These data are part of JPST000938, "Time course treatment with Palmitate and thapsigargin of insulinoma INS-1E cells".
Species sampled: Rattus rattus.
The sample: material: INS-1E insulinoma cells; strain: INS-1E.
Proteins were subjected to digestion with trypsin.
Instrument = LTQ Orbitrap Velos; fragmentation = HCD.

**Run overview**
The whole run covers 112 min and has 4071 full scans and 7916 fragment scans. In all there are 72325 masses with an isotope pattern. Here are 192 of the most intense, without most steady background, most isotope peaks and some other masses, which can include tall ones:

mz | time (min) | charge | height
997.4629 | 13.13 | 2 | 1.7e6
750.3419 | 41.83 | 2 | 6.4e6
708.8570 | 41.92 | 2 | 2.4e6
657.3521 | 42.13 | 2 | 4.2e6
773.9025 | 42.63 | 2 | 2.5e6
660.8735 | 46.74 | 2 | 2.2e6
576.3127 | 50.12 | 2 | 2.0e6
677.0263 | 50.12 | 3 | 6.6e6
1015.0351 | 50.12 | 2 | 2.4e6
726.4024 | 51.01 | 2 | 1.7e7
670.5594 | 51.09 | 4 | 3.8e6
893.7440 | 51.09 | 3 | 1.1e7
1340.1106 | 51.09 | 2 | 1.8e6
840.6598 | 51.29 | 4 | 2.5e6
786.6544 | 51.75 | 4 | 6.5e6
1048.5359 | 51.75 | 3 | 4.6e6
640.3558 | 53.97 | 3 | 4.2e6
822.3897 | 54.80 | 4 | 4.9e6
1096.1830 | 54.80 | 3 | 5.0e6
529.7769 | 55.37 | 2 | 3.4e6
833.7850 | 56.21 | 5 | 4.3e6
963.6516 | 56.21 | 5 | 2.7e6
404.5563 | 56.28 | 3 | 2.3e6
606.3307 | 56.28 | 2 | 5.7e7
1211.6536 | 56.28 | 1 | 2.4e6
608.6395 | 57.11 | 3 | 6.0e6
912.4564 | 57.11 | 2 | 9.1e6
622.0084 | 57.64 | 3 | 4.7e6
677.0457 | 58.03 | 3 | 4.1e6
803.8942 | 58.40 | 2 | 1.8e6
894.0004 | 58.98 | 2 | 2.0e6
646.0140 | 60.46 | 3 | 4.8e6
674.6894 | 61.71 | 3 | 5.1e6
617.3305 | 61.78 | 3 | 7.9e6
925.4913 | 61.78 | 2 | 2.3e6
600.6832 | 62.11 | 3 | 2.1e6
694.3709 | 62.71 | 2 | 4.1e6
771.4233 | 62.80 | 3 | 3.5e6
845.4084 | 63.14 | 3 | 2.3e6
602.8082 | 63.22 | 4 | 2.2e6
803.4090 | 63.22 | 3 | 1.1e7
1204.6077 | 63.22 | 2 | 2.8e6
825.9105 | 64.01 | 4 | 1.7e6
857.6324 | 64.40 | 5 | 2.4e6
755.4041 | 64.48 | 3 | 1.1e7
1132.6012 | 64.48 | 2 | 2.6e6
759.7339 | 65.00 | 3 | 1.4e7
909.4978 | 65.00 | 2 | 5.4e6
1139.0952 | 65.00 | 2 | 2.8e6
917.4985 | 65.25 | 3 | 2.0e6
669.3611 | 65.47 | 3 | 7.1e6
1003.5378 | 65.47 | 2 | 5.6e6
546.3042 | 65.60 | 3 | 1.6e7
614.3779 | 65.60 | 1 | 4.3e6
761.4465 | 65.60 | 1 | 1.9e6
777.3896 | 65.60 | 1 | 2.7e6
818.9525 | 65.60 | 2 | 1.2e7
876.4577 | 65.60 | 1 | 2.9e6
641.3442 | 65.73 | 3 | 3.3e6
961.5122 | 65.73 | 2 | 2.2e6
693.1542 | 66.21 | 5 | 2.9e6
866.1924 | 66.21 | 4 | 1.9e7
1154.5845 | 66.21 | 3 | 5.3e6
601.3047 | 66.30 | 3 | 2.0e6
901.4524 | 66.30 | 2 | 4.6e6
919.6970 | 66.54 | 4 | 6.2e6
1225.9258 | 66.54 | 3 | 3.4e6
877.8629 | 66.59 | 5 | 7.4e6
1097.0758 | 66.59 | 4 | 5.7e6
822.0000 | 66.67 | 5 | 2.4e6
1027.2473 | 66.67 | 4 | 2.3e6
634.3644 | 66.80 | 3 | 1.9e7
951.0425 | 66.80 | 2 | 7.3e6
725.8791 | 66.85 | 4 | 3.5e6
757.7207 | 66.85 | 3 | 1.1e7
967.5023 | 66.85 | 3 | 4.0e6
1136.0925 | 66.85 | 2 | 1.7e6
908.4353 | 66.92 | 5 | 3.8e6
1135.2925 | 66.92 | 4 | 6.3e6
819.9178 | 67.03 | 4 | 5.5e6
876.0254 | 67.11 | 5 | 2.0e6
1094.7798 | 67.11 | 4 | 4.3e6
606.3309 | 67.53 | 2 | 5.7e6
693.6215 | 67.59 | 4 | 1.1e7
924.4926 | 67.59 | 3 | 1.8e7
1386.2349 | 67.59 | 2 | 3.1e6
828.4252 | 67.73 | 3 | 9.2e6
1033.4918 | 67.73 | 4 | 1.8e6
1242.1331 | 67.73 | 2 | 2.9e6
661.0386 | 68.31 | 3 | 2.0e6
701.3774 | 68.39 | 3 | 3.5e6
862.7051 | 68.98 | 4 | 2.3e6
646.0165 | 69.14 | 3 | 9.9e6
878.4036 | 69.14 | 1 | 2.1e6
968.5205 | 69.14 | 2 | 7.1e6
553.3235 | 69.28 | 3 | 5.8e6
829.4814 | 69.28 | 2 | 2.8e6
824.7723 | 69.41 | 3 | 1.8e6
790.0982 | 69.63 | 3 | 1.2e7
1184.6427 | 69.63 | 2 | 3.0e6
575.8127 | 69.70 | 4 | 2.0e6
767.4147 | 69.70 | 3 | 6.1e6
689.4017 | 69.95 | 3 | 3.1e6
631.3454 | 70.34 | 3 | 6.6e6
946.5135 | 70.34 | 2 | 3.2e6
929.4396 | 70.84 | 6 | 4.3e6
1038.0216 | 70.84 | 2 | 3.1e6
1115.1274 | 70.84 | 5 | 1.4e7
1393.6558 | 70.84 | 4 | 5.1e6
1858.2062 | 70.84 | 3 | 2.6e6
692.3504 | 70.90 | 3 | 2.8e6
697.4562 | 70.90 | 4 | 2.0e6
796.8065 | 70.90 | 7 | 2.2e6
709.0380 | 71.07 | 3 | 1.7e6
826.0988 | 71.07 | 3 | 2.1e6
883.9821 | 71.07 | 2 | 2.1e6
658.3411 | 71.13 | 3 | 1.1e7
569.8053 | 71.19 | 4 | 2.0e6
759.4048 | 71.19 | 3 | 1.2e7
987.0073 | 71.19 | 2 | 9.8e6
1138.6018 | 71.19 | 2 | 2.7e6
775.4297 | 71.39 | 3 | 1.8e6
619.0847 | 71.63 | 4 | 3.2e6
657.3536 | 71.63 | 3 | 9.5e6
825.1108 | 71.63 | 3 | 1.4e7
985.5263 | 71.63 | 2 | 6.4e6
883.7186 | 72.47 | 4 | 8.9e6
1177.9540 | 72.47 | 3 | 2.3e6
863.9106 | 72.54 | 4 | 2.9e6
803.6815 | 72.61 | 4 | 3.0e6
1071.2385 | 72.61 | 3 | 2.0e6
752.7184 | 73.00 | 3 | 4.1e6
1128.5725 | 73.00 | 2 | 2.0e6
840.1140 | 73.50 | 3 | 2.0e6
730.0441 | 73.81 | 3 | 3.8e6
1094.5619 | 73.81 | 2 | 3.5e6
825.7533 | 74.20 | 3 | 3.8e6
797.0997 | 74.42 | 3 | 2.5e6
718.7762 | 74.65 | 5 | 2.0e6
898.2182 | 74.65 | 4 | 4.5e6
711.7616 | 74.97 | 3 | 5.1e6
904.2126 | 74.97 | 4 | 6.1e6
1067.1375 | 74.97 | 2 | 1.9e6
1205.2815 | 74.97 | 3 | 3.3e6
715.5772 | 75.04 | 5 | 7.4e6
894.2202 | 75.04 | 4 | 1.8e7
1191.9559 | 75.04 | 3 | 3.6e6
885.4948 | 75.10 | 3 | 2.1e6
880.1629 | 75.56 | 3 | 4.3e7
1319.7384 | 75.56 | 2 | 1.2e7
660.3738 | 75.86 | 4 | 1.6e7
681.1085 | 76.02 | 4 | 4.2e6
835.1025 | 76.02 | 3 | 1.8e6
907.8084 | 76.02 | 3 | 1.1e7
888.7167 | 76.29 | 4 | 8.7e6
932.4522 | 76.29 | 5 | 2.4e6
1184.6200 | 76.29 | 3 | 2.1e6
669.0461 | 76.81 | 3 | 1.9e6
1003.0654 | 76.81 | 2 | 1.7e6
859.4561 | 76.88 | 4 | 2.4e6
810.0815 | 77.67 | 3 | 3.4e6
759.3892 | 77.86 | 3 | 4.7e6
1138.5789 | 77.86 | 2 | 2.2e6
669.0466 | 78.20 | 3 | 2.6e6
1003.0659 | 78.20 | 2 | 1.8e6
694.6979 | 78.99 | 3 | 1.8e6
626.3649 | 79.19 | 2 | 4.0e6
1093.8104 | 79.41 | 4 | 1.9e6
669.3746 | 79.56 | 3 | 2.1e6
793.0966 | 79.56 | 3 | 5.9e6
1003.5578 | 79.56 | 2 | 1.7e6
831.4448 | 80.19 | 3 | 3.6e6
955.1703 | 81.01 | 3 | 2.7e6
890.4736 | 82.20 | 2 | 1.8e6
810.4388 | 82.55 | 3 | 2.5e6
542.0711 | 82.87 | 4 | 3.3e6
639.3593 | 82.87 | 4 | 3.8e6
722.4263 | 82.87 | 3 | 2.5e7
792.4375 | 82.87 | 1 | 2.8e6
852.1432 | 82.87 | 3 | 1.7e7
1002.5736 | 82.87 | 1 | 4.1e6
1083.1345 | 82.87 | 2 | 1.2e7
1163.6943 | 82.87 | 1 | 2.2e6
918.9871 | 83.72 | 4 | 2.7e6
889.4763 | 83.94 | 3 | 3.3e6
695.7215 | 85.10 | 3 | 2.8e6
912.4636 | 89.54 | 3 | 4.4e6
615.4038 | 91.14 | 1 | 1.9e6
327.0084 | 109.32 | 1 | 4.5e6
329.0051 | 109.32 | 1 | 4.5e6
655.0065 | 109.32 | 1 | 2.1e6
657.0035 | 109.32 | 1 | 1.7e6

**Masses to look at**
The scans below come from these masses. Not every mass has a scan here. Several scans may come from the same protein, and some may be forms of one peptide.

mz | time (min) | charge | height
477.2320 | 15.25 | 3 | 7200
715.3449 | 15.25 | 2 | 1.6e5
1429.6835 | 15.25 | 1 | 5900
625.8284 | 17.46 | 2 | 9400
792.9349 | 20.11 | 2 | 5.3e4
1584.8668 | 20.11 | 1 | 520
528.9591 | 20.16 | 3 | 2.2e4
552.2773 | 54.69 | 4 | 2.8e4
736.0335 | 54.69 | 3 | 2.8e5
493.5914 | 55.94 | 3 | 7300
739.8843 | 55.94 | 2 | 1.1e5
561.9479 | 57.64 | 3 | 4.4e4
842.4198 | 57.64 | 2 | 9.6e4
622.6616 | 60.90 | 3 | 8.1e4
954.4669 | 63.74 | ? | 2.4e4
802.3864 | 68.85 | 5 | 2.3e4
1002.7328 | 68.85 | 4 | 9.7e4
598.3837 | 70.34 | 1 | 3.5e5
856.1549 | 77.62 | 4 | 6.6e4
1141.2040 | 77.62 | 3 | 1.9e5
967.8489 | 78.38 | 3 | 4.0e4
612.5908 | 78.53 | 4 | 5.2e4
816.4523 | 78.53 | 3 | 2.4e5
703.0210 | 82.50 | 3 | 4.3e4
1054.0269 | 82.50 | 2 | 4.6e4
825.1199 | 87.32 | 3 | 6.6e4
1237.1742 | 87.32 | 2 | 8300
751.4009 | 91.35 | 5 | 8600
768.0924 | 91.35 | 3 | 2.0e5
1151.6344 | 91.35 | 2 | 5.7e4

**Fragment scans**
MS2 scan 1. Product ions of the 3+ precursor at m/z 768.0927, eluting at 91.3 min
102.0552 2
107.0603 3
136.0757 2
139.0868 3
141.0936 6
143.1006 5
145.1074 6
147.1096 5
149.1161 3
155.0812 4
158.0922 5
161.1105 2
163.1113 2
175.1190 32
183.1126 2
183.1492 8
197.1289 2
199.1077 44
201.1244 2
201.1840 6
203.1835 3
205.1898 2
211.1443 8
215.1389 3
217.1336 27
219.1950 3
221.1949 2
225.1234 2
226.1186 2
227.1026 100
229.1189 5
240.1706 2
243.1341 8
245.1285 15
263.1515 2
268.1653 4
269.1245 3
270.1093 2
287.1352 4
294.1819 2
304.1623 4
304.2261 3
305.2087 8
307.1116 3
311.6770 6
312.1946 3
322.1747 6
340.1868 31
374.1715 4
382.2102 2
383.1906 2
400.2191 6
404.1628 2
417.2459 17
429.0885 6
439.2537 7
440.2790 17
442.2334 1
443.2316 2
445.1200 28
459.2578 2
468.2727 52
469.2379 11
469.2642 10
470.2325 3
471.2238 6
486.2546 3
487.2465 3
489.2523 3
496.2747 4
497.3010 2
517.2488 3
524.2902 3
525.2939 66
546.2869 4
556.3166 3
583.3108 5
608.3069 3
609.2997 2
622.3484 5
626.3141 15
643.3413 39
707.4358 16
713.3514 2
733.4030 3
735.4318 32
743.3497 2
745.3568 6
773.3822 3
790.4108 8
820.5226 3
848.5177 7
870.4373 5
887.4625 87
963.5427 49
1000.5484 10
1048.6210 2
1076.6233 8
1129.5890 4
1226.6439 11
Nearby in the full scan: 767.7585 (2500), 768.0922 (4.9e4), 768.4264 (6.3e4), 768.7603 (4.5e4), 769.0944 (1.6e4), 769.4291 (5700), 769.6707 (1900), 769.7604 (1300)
Likeliest peptide: [iTRAQ8plex]-YGPLLDLPELPFPELER
Estimated probability: 99%
Alternative assignments: -
Annotated peaks: y1 (175.12), y2 (304.16), y3 (417.25), y4 (546.29), y5 (643.34), y5(2+) (322.17), y6 (790.41), y7 (887.46), y8 (1000.55), y9 (1129.59), y10 (1226.64), b1 (468.27), b2 (525.29), b3 (622.35), b4 (735.43), b5 (848.52), b6 (963.54), b7 (1076.62), y1-NH3 (158.09), y2-NH3 (287.14), y3-NH3 (400.22), y5-NH3 (626.31), y6-NH3 (773.38), y7-NH3 (870.44), a1 (440.28), a2 (497.30), a4 (707.44), a5 (820.52), a7 (1048.62), internal GP (155.08), internal PL-CO (183.15), internal PE-CO (199.11), internal LD-CO (201.12), internal PL (211.14), internal EL-CO (215.14), internal PF-CO (217.13), internal EL-H2O (225.12), internal PE (227.10), internal LD (229.12), internal EL (243.13), internal PF (245.13), internal GPL (268.17), internal LPE (340.19), internal FPE (374.17), internal PLLD (439.25), internal PFPE (471.22), internal PFPELE (713.35), E immonium (102.06), Y immonium (136.08), whole tag (305.21)

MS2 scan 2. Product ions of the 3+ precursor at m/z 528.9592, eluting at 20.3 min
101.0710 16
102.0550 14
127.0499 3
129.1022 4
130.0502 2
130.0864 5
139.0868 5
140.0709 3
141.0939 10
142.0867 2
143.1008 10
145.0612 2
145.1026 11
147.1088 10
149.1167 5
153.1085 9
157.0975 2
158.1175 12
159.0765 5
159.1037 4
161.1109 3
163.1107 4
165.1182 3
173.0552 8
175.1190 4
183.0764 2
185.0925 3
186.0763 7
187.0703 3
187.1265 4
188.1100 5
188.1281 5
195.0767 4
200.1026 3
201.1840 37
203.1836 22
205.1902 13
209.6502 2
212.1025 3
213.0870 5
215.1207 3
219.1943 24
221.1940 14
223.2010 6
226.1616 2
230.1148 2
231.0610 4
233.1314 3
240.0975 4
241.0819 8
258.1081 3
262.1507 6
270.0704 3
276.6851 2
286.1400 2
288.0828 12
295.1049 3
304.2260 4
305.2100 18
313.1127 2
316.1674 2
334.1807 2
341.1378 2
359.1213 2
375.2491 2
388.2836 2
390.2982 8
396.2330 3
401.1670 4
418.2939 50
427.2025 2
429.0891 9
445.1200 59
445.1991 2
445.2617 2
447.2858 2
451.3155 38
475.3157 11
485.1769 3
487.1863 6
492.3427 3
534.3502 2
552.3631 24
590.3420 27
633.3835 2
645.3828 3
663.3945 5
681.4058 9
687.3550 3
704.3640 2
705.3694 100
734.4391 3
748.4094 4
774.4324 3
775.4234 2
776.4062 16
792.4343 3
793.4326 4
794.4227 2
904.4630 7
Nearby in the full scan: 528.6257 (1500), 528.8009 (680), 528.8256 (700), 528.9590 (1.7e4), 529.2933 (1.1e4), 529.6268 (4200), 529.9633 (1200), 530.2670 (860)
Likeliest peptide: [iTRAQ8plex]-LGDDAQETK[iTRAQ8plex]
Estimated probability: 99%
Alternative assignments: -
Annotated peaks: y1 (451.32), y1(2+) (226.16), y2 (552.36), y2(2+) (276.69), y3 (681.41), b1 (418.29), b2 (475.32), b3 (590.34), b4 (705.37), b5 (776.41), b6 (904.46), y2-H2O (534.35), y3-H2O (663.39), y4-NH3 (792.43), y4-H2O(2+) (396.23), b4-H2O (687.36), a1 (390.30), a5 (748.41), internal GDD (288.08), internal GDDA (359.12), Q immonium (101.07), E immonium (102.06), whole tag (305.21)

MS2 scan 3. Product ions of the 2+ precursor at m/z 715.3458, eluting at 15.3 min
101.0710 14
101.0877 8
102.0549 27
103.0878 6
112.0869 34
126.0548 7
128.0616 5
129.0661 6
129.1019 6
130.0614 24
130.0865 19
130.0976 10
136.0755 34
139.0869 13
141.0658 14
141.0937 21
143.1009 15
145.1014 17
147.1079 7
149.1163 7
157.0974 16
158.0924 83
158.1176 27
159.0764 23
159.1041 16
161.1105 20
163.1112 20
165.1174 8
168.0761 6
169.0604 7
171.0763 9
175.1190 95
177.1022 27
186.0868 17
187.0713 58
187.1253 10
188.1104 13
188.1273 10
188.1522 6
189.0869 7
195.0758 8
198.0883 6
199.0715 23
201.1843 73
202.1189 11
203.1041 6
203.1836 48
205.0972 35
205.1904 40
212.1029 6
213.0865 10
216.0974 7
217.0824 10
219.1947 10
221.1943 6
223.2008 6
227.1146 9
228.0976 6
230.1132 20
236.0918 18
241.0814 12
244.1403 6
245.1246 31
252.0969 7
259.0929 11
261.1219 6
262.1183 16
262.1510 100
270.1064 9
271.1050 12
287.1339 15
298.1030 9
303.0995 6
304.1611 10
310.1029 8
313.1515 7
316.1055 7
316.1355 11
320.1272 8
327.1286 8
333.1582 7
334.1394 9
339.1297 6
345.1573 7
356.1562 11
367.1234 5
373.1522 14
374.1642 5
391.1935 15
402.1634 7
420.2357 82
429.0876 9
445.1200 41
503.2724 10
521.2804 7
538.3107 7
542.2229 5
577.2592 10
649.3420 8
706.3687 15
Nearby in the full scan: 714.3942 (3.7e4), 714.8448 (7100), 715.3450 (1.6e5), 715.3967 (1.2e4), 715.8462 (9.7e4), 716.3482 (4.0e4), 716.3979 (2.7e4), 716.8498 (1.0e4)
Likeliest peptide: [iTRAQ8plex]-DTQGFGEESR
Estimated probability: 99%
Alternative assignments: -
Annotated peaks: y1 (175.12), y2 (262.15), y3 (391.19), y5 (577.26), b1 (420.24), b2 (521.28), b3 (649.34), b4 (706.37), y1-NH3 (158.09), y2-H2O (244.14), y2-NH3 (245.12), y3-NH3 (374.16), b2-H2O (503.27), internal GFG (262.12), internal TQG (287.13), internal QGF (333.16), internal FGE (334.14), Q immonium (101.07), E immonium (102.05), R-NH3 immonium (112.09)

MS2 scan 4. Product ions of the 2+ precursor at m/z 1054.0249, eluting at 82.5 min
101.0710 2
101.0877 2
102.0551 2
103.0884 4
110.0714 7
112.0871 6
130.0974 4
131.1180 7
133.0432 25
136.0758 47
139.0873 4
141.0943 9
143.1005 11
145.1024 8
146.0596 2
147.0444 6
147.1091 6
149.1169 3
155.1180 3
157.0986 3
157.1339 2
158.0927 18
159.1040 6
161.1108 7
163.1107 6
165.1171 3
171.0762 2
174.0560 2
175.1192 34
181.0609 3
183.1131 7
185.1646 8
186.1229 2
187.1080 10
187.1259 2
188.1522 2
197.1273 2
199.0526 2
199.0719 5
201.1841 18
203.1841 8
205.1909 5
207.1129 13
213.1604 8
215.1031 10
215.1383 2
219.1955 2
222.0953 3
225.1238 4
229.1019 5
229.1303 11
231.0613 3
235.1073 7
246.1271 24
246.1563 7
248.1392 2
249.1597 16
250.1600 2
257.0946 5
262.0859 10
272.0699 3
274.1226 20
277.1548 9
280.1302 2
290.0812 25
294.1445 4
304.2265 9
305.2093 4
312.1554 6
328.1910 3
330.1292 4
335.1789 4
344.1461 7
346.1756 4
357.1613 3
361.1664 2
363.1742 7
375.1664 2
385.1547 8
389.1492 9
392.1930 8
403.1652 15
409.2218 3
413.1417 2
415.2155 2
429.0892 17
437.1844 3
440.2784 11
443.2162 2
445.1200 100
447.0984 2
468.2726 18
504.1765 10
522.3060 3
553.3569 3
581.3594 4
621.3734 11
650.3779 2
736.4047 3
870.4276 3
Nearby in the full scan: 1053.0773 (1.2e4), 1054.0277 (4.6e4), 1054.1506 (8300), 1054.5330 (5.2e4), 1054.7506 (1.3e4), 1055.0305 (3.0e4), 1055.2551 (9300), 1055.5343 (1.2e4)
Likeliest peptide: [iTRAQ8plex]-YLC[Carbamidomethyl]ELC[Carbamidomethyl]LDDVLYAR
Estimated probability: 99%
Alternative assignments: -
Annotated peaks: y1 (175.12), y2 (246.16), y3 (409.22), y4 (522.31), y5 (621.37), y6 (736.40), b1 (468.27), b2 (581.36), b4 (870.43), y1-NH3 (158.09), y2-NH3 (229.13), y3-NH3 (392.19), a1 (440.28), a2 (553.36), internal DVL (328.19), internal DDV (330.13), internal LDD (344.15), internal LC[Carbamidomethyl]E-H2O (385.15), internal C[Carbamidomethyl]LD (389.15), internal LC[Carbamidomethyl]E (403.17), internal LDDV (443.22), internal C[Carbamidomethyl]LDD (504.18), E immonium (102.06), R-NH3 immonium (112.09), C(cam) immonium (133.04), Y immonium (136.08), whole tag (305.21)

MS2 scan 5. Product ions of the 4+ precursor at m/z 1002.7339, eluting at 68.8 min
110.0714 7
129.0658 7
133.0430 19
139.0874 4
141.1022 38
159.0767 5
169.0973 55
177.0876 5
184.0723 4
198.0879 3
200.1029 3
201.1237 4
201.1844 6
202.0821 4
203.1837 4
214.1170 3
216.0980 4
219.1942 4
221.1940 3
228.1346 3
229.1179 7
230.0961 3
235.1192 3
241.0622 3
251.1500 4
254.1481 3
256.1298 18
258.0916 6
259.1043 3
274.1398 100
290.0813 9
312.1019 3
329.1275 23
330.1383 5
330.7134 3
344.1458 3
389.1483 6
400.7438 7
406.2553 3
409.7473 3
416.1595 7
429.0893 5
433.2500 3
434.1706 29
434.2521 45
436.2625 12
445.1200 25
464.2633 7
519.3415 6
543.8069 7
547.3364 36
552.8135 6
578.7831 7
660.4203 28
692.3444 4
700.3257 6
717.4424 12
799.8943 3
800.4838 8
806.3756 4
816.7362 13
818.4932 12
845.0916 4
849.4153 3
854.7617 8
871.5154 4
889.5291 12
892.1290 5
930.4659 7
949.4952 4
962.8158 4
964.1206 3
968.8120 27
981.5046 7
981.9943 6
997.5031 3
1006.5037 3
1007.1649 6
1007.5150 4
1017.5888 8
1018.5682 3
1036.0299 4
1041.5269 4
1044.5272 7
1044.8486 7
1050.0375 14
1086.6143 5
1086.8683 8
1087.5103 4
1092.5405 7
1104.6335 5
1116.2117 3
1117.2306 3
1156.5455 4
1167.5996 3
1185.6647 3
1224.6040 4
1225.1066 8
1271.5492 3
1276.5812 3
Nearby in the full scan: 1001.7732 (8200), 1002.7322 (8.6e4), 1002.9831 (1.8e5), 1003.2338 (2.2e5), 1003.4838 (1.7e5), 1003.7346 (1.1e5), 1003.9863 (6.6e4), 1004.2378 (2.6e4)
Likeliest peptide: [iTRAQ8plex]-EILGTAQSVGC[Carbamidomethyl]NVDGRHPHDIIDDINSGAVEC[Carbamidomethyl]PAS
Estimated probability: 99%
Alternative assignments: -
Annotated peaks: y2 (177.09), y3 (274.14), y4 (434.17), b1 (434.25), b2 (547.34), b3 (660.42), b4 (717.44), b5 (818.49), b6 (889.53), b7 (1017.59), b8 (1104.63), b16(2+) (981.50), b17(2+) (1050.04), b20(2+) (1224.60), b20(3+) (816.74), b22(3+) (892.13), b23(3+) (930.47), b24(3+) (968.81), b25(3+) (1006.50), b26(3+) (1044.53), b28(3+) (1092.54), b29(3+) (1116.21), y2-H2O (159.08), y3-H2O (256.13), y4-H2O (416.16), b5-H2O (800.48), b6-H2O (871.52), b8-H2O (1086.61), b9-H2O (1185.66), b17-NH3(2+) (1041.53), a1 (406.26), a2 (519.34), internal GA (129.07), internal PA-CO (141.10), internal PA (169.10), internal NS-H2O (184.07), internal QS-H2O (198.09), internal AQ (200.10), internal DI-CO (201.12), internal NS (202.08), internal NV (214.12), internal QS (216.10), internal IN (228.13), internal DI (229.12), internal C[Carbamidomethyl]P-CO (230.10), internal HP (235.12), internal C[Carbamidomethyl]P (258.09), internal NSG (259.10), internal EC[Carbamidomethyl] (290.08), internal C[Carbamidomethyl]PA (329.13), internal NSGA (330.14), internal IDD (344.15), internal VEC[Carbamidomethyl] (389.15), H immonium (110.07), C(cam) immonium (133.04), b16(2+) 13C (981.99), b26(3+) 13C (1044.85), b20(2+) 13C (1225.11)

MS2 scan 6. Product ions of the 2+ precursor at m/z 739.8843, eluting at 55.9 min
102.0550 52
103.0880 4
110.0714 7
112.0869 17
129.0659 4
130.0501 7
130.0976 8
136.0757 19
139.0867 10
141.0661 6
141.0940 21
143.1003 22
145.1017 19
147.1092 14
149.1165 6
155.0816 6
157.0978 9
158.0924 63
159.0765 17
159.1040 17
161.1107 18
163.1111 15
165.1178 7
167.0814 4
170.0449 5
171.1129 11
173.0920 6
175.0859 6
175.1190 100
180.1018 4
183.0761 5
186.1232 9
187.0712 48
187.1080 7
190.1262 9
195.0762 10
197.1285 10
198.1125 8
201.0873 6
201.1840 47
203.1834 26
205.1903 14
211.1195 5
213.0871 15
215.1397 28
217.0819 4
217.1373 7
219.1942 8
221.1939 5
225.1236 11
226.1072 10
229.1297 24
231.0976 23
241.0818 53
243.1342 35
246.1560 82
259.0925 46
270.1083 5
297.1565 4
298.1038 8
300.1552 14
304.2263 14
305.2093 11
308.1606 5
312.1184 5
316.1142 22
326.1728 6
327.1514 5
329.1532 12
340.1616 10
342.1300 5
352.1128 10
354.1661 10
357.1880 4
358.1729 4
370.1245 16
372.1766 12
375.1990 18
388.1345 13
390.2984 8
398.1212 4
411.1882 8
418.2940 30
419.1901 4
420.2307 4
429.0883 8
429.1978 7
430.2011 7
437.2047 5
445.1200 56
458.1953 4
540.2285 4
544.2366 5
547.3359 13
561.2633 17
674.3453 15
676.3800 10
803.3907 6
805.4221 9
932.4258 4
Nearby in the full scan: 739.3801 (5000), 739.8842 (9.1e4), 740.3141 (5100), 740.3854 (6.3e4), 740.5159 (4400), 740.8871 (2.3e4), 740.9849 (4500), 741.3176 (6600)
Likeliest peptide: [iTRAQ8plex]-IEEELGEEAR
Estimated probability: 99%
Alternative assignments: -
Annotated peaks: y1 (175.12), y2 (246.16), y3 (375.20), y5 (561.26), y6 (674.35), y7 (803.39), y8 (932.43), b1 (418.29), b2 (547.34), b3 (676.38), b4 (805.42), y1-NH3 (158.09), y2-NH3 (229.13), y3-H2O (357.19), y3-NH3 (358.17), y5-NH3 (544.24), y8-NH3(2+) (458.20), a1 (390.30), internal GEE-H2O (298.10), internal ELG (300.16), internal GEE (316.11), internal EEL-H2O (354.17), internal EEE-H2O (370.12), internal EEL (372.18), internal EEE (388.13), internal EELG (429.20), E immonium (102.06), R-NH3 immonium (112.09), whole tag (305.21)

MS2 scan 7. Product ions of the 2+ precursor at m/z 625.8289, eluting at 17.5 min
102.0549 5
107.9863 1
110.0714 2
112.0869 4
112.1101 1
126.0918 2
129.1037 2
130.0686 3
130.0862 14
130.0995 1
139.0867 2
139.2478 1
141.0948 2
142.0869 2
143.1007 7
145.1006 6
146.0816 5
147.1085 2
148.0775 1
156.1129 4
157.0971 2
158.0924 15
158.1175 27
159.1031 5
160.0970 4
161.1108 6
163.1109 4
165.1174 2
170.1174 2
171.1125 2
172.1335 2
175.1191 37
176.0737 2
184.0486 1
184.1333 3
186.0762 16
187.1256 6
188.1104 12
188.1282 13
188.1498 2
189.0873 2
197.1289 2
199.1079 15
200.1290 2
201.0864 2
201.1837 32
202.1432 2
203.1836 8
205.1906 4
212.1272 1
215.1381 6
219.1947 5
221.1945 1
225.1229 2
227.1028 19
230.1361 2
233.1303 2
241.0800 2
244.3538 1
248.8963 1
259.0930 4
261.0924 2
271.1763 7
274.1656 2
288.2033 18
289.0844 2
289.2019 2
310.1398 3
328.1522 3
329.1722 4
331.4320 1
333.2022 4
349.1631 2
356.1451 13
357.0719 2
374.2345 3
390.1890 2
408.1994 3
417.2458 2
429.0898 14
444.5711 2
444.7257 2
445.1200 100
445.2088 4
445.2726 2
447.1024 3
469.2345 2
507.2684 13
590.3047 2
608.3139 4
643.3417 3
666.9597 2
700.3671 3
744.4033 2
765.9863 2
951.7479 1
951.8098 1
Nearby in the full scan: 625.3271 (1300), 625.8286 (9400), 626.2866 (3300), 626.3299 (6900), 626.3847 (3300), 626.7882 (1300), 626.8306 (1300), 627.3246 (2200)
Likeliest peptide: [iTRAQ8plex]-SDTPEELR
Estimated probability: 85%
Alternative assignments: -
Annotated peaks: y1 (175.12), y2 (288.20), y3 (417.25), y5 (643.34), b2 (507.27), b3 (608.31), y1-NH3 (158.09), y2-NH3 (271.18), b3-H2O (590.30), E immonium (102.05), R-NH3 immonium (112.09), y2 13C (289.20)

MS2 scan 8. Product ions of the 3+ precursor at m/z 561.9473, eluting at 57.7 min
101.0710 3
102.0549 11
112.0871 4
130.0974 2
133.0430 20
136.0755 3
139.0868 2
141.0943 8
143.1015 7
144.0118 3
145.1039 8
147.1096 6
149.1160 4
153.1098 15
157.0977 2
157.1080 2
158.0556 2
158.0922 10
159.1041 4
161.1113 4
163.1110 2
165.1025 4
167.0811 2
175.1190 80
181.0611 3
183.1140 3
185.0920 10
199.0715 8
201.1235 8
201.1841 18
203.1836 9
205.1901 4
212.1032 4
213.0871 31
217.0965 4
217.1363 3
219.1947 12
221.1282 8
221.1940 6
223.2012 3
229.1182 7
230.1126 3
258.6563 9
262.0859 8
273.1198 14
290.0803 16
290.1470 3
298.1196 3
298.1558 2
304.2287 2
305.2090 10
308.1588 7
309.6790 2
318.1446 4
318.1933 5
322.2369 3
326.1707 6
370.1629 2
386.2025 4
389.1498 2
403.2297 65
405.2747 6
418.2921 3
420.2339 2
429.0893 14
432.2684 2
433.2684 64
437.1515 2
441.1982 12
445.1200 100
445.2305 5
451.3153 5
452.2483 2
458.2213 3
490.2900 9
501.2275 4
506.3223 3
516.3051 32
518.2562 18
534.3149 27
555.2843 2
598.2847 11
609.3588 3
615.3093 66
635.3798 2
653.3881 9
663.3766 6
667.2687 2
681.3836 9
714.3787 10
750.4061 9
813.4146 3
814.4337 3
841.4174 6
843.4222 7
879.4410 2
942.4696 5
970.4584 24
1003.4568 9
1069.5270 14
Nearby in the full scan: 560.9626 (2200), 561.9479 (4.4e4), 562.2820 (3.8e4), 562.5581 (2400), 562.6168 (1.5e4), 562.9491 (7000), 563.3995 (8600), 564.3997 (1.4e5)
Likeliest peptide: [iTRAQ8plex]-QTFC[Carbamidomethyl]EVPDLDR
Estimated probability: 99%
Alternative assignments: -
Annotated peaks: y1 (175.12), y2 (290.15), y3 (403.23), y4 (518.26), y5 (615.31), y5(2+) (308.16), y6 (714.38), y7 (843.42), y8 (1003.46), b1 (433.27), b2 (534.31), b3 (681.38), b4 (841.42), b5 (970.46), b6 (1069.53), y1-H2O (157.11), y1-NH3 (158.09), y2-NH3 (273.12), y3-NH3 (386.20), y4-NH3 (501.23), y5-NH3 (598.28), b2-H2O (516.31), b3-H2O (663.38), a1 (405.27), a2 (506.32), a3 (653.39), a4 (813.41), a5 (942.47), internal PD-CO (185.09), internal EV-CO (201.12), internal PD (213.09), internal EV (229.12), internal C[Carbamidomethyl]E-CO (262.09), internal C[Carbamidomethyl]E (290.08), internal EVP (326.17), internal C[Carbamidomethyl]EV (389.15), internal FC[Carbamidomethyl]E (437.15), internal EVPD (441.20), Q immonium (101.07), E immonium (102.05), R-NH3 immonium (112.09), C(cam) immonium (133.04), whole tag (305.21)

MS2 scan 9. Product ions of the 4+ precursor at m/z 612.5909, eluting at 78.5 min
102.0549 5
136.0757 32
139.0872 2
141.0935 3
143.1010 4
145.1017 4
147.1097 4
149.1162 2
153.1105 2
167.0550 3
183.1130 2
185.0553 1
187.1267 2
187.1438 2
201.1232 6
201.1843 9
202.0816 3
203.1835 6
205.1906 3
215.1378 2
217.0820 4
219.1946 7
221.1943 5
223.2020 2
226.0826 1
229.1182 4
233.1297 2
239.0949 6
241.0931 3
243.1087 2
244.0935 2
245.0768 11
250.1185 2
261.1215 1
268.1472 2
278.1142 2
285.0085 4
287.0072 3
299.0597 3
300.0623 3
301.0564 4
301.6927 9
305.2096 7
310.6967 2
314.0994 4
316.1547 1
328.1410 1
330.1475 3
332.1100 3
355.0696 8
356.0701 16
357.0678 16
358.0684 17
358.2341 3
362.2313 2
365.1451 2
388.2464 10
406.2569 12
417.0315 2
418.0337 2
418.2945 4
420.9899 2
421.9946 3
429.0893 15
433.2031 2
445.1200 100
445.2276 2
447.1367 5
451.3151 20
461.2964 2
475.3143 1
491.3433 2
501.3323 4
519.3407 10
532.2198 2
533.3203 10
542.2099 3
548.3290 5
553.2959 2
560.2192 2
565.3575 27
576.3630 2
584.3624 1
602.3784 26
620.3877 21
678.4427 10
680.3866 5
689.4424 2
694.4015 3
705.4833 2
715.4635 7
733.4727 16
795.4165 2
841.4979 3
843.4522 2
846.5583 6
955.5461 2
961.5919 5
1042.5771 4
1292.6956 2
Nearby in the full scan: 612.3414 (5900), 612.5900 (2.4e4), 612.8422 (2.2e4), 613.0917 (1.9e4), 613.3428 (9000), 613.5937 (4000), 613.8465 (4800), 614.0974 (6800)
Likeliest peptide: [iTRAQ8plex]-TITLLDESDISNYLNK[iTRAQ8plex]
Estimated probability: 99%
Alternative assignments: -
Annotated peaks: y1 (451.32), y2 (565.36), y3 (678.44), y4 (841.50), y5 (955.55), y6 (1042.58), b1 (406.26), b2 (519.34), b3 (620.39), b4 (733.47), b5 (846.56), y2-NH3 (548.33), b2-H2O (501.33), b3-H2O (602.38), b4-H2O (715.46), a2 (491.34), a4 (705.48), internal DES-H2O (314.10), internal DES (332.11), internal SNY (365.15), internal DESD (447.14), E immonium (102.05), Y immonium (136.08), whole tag (305.21)

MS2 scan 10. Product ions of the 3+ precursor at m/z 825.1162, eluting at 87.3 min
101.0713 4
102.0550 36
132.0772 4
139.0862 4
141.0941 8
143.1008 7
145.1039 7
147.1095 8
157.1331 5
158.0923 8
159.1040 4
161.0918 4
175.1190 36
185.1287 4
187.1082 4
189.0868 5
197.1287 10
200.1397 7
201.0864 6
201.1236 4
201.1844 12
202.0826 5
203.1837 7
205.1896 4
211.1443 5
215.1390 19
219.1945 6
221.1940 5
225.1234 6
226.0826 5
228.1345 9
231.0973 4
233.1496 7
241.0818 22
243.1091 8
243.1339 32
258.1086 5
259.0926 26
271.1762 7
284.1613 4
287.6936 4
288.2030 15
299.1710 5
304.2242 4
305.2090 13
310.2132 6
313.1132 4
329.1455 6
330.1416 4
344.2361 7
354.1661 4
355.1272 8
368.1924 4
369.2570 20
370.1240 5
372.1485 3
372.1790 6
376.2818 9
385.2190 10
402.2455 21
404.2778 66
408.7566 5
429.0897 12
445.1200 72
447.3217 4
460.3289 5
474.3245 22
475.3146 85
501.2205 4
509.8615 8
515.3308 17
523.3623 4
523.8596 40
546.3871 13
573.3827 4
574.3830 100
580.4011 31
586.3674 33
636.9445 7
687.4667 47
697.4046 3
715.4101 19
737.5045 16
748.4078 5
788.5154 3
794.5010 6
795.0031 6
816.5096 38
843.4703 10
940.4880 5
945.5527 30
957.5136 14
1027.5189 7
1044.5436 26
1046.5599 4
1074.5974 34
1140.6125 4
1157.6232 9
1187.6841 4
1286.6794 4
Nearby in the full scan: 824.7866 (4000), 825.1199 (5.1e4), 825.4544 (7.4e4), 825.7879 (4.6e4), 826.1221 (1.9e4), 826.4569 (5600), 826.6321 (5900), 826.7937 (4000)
Likeliest peptide: [iTRAQ8plex]-VAVLEEELELSNQEALNLR
Estimated probability: 99%
Alternative assignments: -
Annotated peaks: y1 (175.12), y2 (288.20), y3 (402.25), y4 (515.33), y5 (586.37), y6 (715.41), y7 (843.47), y8 (957.51), y9 (1044.54), y10 (1157.62), y11 (1286.68), b1 (404.28), b2 (475.31), b3 (574.38), b4 (687.47), b5 (816.51), b6 (945.55), b7 (1074.60), b8 (1187.68), y1-NH3 (158.09), y2-NH3 (271.18), y3-NH3 (385.22), y6-H2O (697.40), y8-NH3 (940.49), y9-NH3 (1027.52), y10-NH3 (1140.61), a1 (376.28), a2 (447.32), a3 (546.39), a5 (788.52), internal AL-CO (157.13), internal AL (185.13), internal LN-CO (200.14), internal EA (201.09), internal LS (201.12), internal SN (202.08), internal LE-CO (215.14), internal LE-H2O (225.12), internal LN (228.13), internal EE-CO (231.10), internal EE-H2O (241.08), internal NQ (243.11), internal LE (243.13), internal QE (258.11), internal EE (259.09), internal ALN (299.17), internal QEA (329.15), internal SNQ (330.14), internal LEE-H2O (354.17), internal NQE (372.15), internal LEE (372.18), internal LEEE (501.22), Q immonium (101.07), E immonium (102.06), whole tag (305.21)

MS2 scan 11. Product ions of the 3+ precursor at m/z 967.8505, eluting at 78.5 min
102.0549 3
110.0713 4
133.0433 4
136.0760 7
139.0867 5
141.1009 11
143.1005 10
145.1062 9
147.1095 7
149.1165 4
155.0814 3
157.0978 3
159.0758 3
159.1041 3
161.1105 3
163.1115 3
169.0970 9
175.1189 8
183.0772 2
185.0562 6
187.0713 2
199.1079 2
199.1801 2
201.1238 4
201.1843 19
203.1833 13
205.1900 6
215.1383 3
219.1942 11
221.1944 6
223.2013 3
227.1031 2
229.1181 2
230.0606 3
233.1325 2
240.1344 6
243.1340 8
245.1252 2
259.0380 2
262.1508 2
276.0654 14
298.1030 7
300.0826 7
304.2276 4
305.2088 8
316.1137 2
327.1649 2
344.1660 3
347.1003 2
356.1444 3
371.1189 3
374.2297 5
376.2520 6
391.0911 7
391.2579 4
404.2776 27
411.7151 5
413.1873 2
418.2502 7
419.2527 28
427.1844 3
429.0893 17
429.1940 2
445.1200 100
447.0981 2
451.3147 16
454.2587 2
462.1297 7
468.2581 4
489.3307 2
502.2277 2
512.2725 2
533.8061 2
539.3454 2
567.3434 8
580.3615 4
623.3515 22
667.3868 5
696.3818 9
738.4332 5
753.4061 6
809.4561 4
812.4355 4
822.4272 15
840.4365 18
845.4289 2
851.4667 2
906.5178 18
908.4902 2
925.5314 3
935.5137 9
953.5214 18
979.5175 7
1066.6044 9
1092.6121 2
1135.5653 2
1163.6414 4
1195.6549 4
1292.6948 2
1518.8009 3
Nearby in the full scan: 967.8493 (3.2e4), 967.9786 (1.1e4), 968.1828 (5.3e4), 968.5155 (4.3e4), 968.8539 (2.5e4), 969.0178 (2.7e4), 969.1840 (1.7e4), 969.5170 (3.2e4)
Likeliest peptide: [iTRAQ8plex]-VYEGSILEADC[Carbamidomethyl]DILIPAASEK[iTRAQ8plex]
Estimated probability: 99%
Alternative assignments: -
Annotated peaks: y1 (451.31), y2 (580.36), y3 (667.39), y4 (738.43), y5 (809.46), y6 (906.52), b1 (404.28), b2 (567.34), b3 (696.38), b4 (753.41), b5 (840.44), b6 (953.52), b7 (1066.60), b8 (1195.65), y13-NH3(2+) (845.43), b5-H2O (822.43), b6-H2O (935.51), a2 (539.35), a5 (812.44), a6 (925.53), internal PAA (240.13), internal EAD-H2O (298.10), internal EAD (316.11), internal PAAS (327.16), internal ADC[Carbamidomethyl] (347.10), internal DC[Carbamidomethyl]D (391.09), internal LEAD (429.19), internal ADC[Carbamidomethyl]D (462.13), internal C[Carbamidomethyl]DIL (502.23), E immonium (102.05), C(cam) immonium (133.04), Y immonium (136.08), whole tag (305.21)

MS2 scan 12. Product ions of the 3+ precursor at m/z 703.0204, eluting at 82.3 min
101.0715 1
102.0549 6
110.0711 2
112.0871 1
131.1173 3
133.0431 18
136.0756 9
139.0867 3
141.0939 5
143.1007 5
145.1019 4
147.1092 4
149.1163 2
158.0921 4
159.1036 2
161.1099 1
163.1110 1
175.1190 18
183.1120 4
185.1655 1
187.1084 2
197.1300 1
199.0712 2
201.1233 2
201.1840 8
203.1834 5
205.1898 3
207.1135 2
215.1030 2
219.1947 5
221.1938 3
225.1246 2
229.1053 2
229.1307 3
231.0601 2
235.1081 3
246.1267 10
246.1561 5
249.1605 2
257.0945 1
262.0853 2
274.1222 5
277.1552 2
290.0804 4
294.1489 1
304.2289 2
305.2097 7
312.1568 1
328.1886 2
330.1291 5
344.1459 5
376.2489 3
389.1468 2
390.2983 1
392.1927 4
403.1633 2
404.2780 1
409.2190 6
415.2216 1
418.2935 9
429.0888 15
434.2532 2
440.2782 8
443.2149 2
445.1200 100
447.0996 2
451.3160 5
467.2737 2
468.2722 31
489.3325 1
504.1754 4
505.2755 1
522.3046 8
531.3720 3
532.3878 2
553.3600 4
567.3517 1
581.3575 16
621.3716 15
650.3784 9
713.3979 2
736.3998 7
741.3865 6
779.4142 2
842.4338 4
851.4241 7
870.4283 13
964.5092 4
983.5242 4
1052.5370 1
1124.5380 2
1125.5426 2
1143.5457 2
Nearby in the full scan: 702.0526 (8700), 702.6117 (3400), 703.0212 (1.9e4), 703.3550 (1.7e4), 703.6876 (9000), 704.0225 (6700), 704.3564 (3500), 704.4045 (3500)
The same neutral mass as scan 4, at another charge and at about the same time. Recurring here: scan 4's b2, b4, y1, y2, y3, y4, y5 and y6.
Likeliest peptide: [iTRAQ8plex]-YLC[Carbamidomethyl]ELC[Carbamidomethyl]LDDVLYAR
Estimated probability: 99%
Alternative assignments: -
Annotated peaks: y1 (175.12), y2 (246.16), y3 (409.22), y4 (522.30), y5 (621.37), y6 (736.40), y7 (851.42), y8 (964.51), y9 (1124.54), b1 (468.27), b2 (581.36), b3 (741.39), b4 (870.43), b5 (983.52), b6 (1143.55), y1-NH3 (158.09), y2-NH3 (229.13), y3-NH3 (392.19), y4-NH3 (505.28), b6-H2O (1125.54), a1 (440.28), a2 (553.36), a3 (713.40), a4 (842.43), internal DVL (328.19), internal DDV (330.13), internal LDD (344.15), internal C[Carbamidomethyl]LD (389.15), internal LC[Carbamidomethyl]E (403.16), internal LDDV (443.21), internal C[Carbamidomethyl]LDD (504.18), E immonium (102.05), R-NH3 immonium (112.09), C(cam) immonium (133.04), Y immonium (136.08), whole tag (305.21)

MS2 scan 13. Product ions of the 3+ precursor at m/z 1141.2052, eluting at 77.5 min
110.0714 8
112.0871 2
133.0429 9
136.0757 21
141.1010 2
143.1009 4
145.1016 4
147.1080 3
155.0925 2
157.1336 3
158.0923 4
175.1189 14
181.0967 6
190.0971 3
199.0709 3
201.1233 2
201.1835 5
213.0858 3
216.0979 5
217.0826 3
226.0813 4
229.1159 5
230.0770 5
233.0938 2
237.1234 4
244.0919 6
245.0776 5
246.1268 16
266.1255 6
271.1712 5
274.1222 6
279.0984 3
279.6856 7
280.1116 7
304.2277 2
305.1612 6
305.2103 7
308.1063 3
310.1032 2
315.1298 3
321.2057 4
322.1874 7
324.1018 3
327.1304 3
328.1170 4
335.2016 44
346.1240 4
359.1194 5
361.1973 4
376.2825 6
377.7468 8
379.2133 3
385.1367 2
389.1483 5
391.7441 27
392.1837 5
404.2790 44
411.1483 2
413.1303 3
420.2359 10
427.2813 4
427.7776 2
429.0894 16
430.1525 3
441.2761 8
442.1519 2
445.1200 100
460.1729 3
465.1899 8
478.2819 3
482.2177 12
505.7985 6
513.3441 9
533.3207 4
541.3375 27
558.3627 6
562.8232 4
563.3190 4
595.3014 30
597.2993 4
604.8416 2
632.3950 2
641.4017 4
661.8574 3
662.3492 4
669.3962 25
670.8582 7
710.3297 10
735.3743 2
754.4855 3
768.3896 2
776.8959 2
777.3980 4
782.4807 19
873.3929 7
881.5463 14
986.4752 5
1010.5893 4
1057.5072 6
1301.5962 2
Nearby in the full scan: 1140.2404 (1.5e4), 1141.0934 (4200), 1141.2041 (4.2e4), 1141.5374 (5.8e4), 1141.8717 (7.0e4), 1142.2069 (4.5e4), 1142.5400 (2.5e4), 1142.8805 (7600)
Likeliest peptide: [iTRAQ8plex]-VHQLVENTDETYC[Carbamidomethyl]IDNEALYDIC[Carbamidomethyl]FR
Estimated probability: 99%
Alternative assignments: -
Annotated peaks: y1 (175.12), y2 (322.19), y3 (482.22), y4 (595.30), y5 (710.33), y6 (873.39), y7 (986.48), y8 (1057.51), b1 (404.28), b2 (541.34), b2(2+) (271.17), b3 (669.40), b3(2+) (335.20), b4 (782.48), b4(2+) (391.74), b5 (881.55), b5(2+) (441.28), b6 (1010.59), b6(2+) (505.80), b7(2+) (562.82), b9(2+) (670.86), b10(2+) (735.37), y1-NH3 (158.09), y2-NH3 (305.16), y3-NH3 (465.19), b9-H2O(2+) (661.86), b9-NH3(2+) (662.35), b11-H2O(2+) (776.90), b11-NH3(2+) (777.40), a1 (376.28), a2 (513.34), a3 (641.40), a4 (754.49), internal TD-H2O (199.07), internal VE-CO (201.12), internal NT (216.10), internal TD (217.08), internal EN-H2O (226.08), internal VE (229.12), internal DN (230.08), internal EN (244.09), internal DE (245.08), internal C[Carbamidomethyl]I-CO (246.13), internal HQ (266.13), internal C[Carbamidomethyl]I (274.12), internal YD (279.10), internal C[Carbamidomethyl]F-CO (280.11), internal C[Carbamidomethyl]F (308.11), internal NEA (315.13), internal YC[Carbamidomethyl] (324.10), internal TDE-H2O (328.12), internal TDE (346.12), internal DNE (359.12), internal HQL (379.21), internal C[Carbamidomethyl]ID (389.15), internal LYD (392.18), internal DNEA (430.15), internal ENTD (460.17), internal HQLV (478.28), H immonium (110.07), R-NH3 immonium (112.09), C(cam) immonium (133.04), Y immonium (136.08), whole tag (305.21), b7(2+) 13C (563.32)

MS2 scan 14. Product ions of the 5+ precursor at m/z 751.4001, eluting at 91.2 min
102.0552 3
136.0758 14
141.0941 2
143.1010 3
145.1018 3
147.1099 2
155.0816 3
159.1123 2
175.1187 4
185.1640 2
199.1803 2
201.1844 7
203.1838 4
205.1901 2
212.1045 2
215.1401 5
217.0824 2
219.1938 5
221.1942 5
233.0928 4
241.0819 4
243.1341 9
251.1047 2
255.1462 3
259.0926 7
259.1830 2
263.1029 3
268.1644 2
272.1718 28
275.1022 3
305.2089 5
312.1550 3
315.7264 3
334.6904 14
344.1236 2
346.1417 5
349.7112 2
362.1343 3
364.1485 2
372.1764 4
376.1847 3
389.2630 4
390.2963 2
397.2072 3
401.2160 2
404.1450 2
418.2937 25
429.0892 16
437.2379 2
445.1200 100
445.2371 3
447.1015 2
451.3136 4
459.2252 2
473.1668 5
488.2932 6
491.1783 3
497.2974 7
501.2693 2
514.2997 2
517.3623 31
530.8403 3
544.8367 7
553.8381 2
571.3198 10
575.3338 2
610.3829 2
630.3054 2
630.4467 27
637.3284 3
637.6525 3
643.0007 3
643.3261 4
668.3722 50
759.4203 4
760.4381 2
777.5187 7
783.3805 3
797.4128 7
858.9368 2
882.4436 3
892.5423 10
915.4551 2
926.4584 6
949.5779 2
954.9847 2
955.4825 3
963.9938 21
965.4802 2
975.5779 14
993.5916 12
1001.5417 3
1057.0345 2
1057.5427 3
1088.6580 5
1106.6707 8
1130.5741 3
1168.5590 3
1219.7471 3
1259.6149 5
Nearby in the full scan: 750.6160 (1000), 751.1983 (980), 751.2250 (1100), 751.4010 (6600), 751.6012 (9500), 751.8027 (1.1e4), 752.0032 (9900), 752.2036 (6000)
Likeliest peptide: [iTRAQ8plex]-IVLFDTLLEEYSVPNK[iTRAQ8plex]DNQEEPGLEPR
Estimated probability: 99%
Alternative assignments: -
Annotated peaks: y1 (175.12), y2 (272.17), y3 (401.22), y4 (514.30), y5 (571.32), y6 (668.37), y6(2+) (334.69), y7 (797.41), y8 (926.46), y10 (1168.56), y13(2+) (915.46), y14(2+) (963.99), y14(3+) (643.00), y16(2+) (1057.03), b1 (418.29), b2 (517.36), b3 (630.45), b4 (777.52), b5 (892.54), b6 (993.59), b7 (1106.67), b8 (1219.75), y2-NH3 (255.15), y14-H2O(2+) (954.98), y14-NH3(2+) (955.48), b6-H2O (975.58), b7-H2O (1088.66), a1 (390.30), internal PG (155.08), internal PN (212.10), internal TL (215.14), internal DT (217.08), internal YS-H2O (233.09), internal EE-H2O (241.08), internal LE (243.13), internal YS (251.10), internal EE (259.09), internal FD (263.10), internal PGL (268.16), internal FDT-H2O (346.14), internal FDT (364.15), internal LEE (372.18), internal LFD (376.18), internal EPGL (397.21), internal PNK[iTRAQ8plex]D (759.42), internal PNK[iTRAQ8plex]DNQ (1001.54), E immonium (102.06), Y immonium (136.08), whole tag (305.21), y14(3+) 13C (643.33), y16(2+) 13C (1057.54)

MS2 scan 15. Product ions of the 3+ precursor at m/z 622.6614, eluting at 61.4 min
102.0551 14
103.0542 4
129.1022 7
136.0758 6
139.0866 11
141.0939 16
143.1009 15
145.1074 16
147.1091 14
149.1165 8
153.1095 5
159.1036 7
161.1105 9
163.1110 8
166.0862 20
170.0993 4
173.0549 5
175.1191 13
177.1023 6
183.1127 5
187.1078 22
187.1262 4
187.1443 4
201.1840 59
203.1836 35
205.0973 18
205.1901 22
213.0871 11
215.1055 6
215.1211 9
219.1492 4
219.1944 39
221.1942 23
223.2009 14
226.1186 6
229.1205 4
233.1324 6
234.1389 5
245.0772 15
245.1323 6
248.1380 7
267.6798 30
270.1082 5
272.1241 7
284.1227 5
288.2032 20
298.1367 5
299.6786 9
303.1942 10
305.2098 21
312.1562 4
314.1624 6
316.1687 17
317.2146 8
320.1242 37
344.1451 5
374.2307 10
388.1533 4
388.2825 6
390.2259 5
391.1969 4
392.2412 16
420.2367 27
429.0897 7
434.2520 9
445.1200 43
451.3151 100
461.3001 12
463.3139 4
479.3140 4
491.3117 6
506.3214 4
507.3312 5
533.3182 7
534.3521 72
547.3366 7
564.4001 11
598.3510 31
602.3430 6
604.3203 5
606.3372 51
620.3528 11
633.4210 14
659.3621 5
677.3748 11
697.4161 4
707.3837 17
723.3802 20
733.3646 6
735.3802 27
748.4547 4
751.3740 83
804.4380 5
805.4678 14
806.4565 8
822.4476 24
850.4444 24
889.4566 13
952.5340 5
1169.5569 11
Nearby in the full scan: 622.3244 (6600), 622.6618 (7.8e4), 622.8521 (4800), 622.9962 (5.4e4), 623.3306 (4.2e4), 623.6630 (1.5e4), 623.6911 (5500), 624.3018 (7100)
Likeliest peptide: no confident match

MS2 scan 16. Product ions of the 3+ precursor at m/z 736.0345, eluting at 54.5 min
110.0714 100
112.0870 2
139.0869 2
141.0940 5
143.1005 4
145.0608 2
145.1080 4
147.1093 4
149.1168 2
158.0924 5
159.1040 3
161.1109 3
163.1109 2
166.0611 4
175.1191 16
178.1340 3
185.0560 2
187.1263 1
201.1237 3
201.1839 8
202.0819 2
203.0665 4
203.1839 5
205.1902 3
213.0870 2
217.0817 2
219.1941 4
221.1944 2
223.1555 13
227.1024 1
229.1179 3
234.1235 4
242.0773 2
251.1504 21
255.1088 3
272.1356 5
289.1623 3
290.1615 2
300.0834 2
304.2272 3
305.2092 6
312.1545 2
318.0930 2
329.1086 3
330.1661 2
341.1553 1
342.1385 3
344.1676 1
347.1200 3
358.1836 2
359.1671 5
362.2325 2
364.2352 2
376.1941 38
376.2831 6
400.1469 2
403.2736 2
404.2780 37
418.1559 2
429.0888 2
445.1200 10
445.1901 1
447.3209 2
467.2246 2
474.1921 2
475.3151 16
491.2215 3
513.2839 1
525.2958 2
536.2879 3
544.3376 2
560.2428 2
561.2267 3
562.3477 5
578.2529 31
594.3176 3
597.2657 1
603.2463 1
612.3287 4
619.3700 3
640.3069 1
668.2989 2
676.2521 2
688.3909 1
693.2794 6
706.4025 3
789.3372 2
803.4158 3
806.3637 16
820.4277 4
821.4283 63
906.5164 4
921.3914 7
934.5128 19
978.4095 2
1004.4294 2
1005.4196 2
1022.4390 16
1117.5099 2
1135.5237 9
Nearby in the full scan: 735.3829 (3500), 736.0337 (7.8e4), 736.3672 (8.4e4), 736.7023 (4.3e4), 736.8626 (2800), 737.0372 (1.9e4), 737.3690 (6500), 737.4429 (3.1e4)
Likeliest peptide: [iTRAQ8plex]-VASGSDLHLTDIDSDSNR
Estimated probability: 99%
Alternative assignments: -
Annotated peaks: y1 (175.12), y2 (289.16), y3 (376.19), y4 (491.22), y5 (578.25), y6 (693.28), y7 (806.36), y8 (921.39), y9 (1022.44), y10 (1135.52), b1 (404.28), b2 (475.32), b3 (562.35), b4 (619.37), b5 (706.40), b6 (821.43), b7 (934.51), b8(2+) (536.29), y1-NH3 (158.09), y2-NH3 (272.14), y3-H2O (358.18), y3-NH3 (359.17), y4-NH3 (474.19), y5-H2O (560.24), y5-NH3 (561.23), y6-NH3 (676.25), y7-NH3 (789.34), y9-H2O (1004.43), y9-NH3 (1005.42), y10-H2O (1117.51), b3-H2O (544.34), b5-H2O (688.39), b6-H2O (803.42), a1 (376.28), a2 (447.32), a7 (906.52), internal SG (145.06), internal SD-H2O (185.06), internal DL-CO (201.12), internal SN (202.08), internal SD (203.07), internal TD (217.08), internal LH-CO (223.16), internal DL (229.12), internal LH (251.15), internal DSD-H2O (300.08), internal LTD-H2O (312.15), internal DSD (318.09), internal LTD (330.17), internal SGSD (347.12), internal LHL (364.24), internal TDID (445.19), internal HLTD (467.22), H immonium (110.07), R-NH3 immonium (112.09), whole tag (305.21)

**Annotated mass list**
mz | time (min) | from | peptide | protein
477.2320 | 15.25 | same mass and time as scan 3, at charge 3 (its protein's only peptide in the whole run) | [iTRAQ8plex]-DTQGFGEESR | Smim7 (rests on one peptide)
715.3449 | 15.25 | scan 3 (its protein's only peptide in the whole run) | [iTRAQ8plex]-DTQGFGEESR | Smim7 (rests on one peptide)
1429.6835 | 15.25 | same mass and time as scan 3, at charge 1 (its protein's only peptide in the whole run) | [iTRAQ8plex]-DTQGFGEESR | Smim7 (rests on one peptide)
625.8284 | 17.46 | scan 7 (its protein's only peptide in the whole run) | [iTRAQ8plex]-SDTPEELR | Hltf (rests on one peptide)
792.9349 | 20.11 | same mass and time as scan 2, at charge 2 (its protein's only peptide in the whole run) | [iTRAQ8plex]-LGDDAQETK[iTRAQ8plex] | Sestd1 (rests on one peptide)
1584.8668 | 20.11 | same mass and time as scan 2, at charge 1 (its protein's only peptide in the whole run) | [iTRAQ8plex]-LGDDAQETK[iTRAQ8plex] | Sestd1 (rests on one peptide)
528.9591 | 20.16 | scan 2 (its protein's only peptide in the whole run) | [iTRAQ8plex]-LGDDAQETK[iTRAQ8plex] | Sestd1 (rests on one peptide)
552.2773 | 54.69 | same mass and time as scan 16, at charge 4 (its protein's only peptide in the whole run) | [iTRAQ8plex]-VASGSDLHLTDIDSDSNR | Myo18a (rests on one peptide)
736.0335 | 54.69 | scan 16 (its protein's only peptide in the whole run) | [iTRAQ8plex]-VASGSDLHLTDIDSDSNR | Myo18a (rests on one peptide)
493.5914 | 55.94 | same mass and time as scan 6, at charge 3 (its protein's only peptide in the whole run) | [iTRAQ8plex]-IEEELGEEAR | Eno2 (rests on one peptide)
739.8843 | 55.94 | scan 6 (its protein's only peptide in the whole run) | [iTRAQ8plex]-IEEELGEEAR | Eno2 (rests on one peptide)
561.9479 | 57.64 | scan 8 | [iTRAQ8plex]-QTFC[Carbamidomethyl]EVPDLDR | Lig1
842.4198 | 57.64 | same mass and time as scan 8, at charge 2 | [iTRAQ8plex]-QTFC[Carbamidomethyl]EVPDLDR | Lig1
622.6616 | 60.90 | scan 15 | no label | -
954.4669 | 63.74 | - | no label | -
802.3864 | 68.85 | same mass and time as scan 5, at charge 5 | [iTRAQ8plex]-EILGTAQSVGC[Carbamidomethyl]NVDGRHPHDIIDDINSGAVEC[Carbamidomethyl]PAS | Rpl12
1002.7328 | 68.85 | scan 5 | [iTRAQ8plex]-EILGTAQSVGC[Carbamidomethyl]NVDGRHPHDIIDDINSGAVEC[Carbamidomethyl]PAS | Rpl12
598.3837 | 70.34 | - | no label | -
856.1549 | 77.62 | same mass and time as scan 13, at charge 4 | [iTRAQ8plex]-VHQLVENTDETYC[Carbamidomethyl]IDNEALYDIC[Carbamidomethyl]FR | Tubb5 (or a close relative)
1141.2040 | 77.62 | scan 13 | [iTRAQ8plex]-VHQLVENTDETYC[Carbamidomethyl]IDNEALYDIC[Carbamidomethyl]FR | Tubb5 (or a close relative)
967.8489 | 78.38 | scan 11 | [iTRAQ8plex]-VYEGSILEADC[Carbamidomethyl]DILIPAASEK[iTRAQ8plex] | Glud1
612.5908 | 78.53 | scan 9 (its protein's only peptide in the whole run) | [iTRAQ8plex]-TITLLDESDISNYLNK[iTRAQ8plex] | Prkdc (rests on one peptide)
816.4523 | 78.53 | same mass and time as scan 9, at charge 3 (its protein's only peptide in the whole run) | [iTRAQ8plex]-TITLLDESDISNYLNK[iTRAQ8plex] | Prkdc (rests on one peptide)
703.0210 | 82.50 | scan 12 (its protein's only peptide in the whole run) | [iTRAQ8plex]-YLC[Carbamidomethyl]ELC[Carbamidomethyl]LDDVLYAR | Dab2ip (rests on one peptide)
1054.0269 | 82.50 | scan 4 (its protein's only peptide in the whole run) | [iTRAQ8plex]-YLC[Carbamidomethyl]ELC[Carbamidomethyl]LDDVLYAR | Dab2ip (rests on one peptide)
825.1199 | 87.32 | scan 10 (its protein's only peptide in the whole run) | [iTRAQ8plex]-VAVLEEELELSNQEALNLR | Ppfia3 (rests on one peptide)
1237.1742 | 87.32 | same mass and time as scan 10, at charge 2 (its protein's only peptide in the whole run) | [iTRAQ8plex]-VAVLEEELELSNQEALNLR | Ppfia3 (rests on one peptide)
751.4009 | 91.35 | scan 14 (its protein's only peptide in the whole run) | [iTRAQ8plex]-IVLFDTLLEEYSVPNK[iTRAQ8plex]DNQEEPGLEPR | Zmpste24 (rests on one peptide)
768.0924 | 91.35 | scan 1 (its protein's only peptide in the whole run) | [iTRAQ8plex]-YGPLLDLPELPFPELER | Rsf1 (rests on one peptide)
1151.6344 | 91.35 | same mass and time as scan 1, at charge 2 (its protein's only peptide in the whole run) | [iTRAQ8plex]-YGPLLDLPELPFPELER | Rsf1 (rests on one peptide)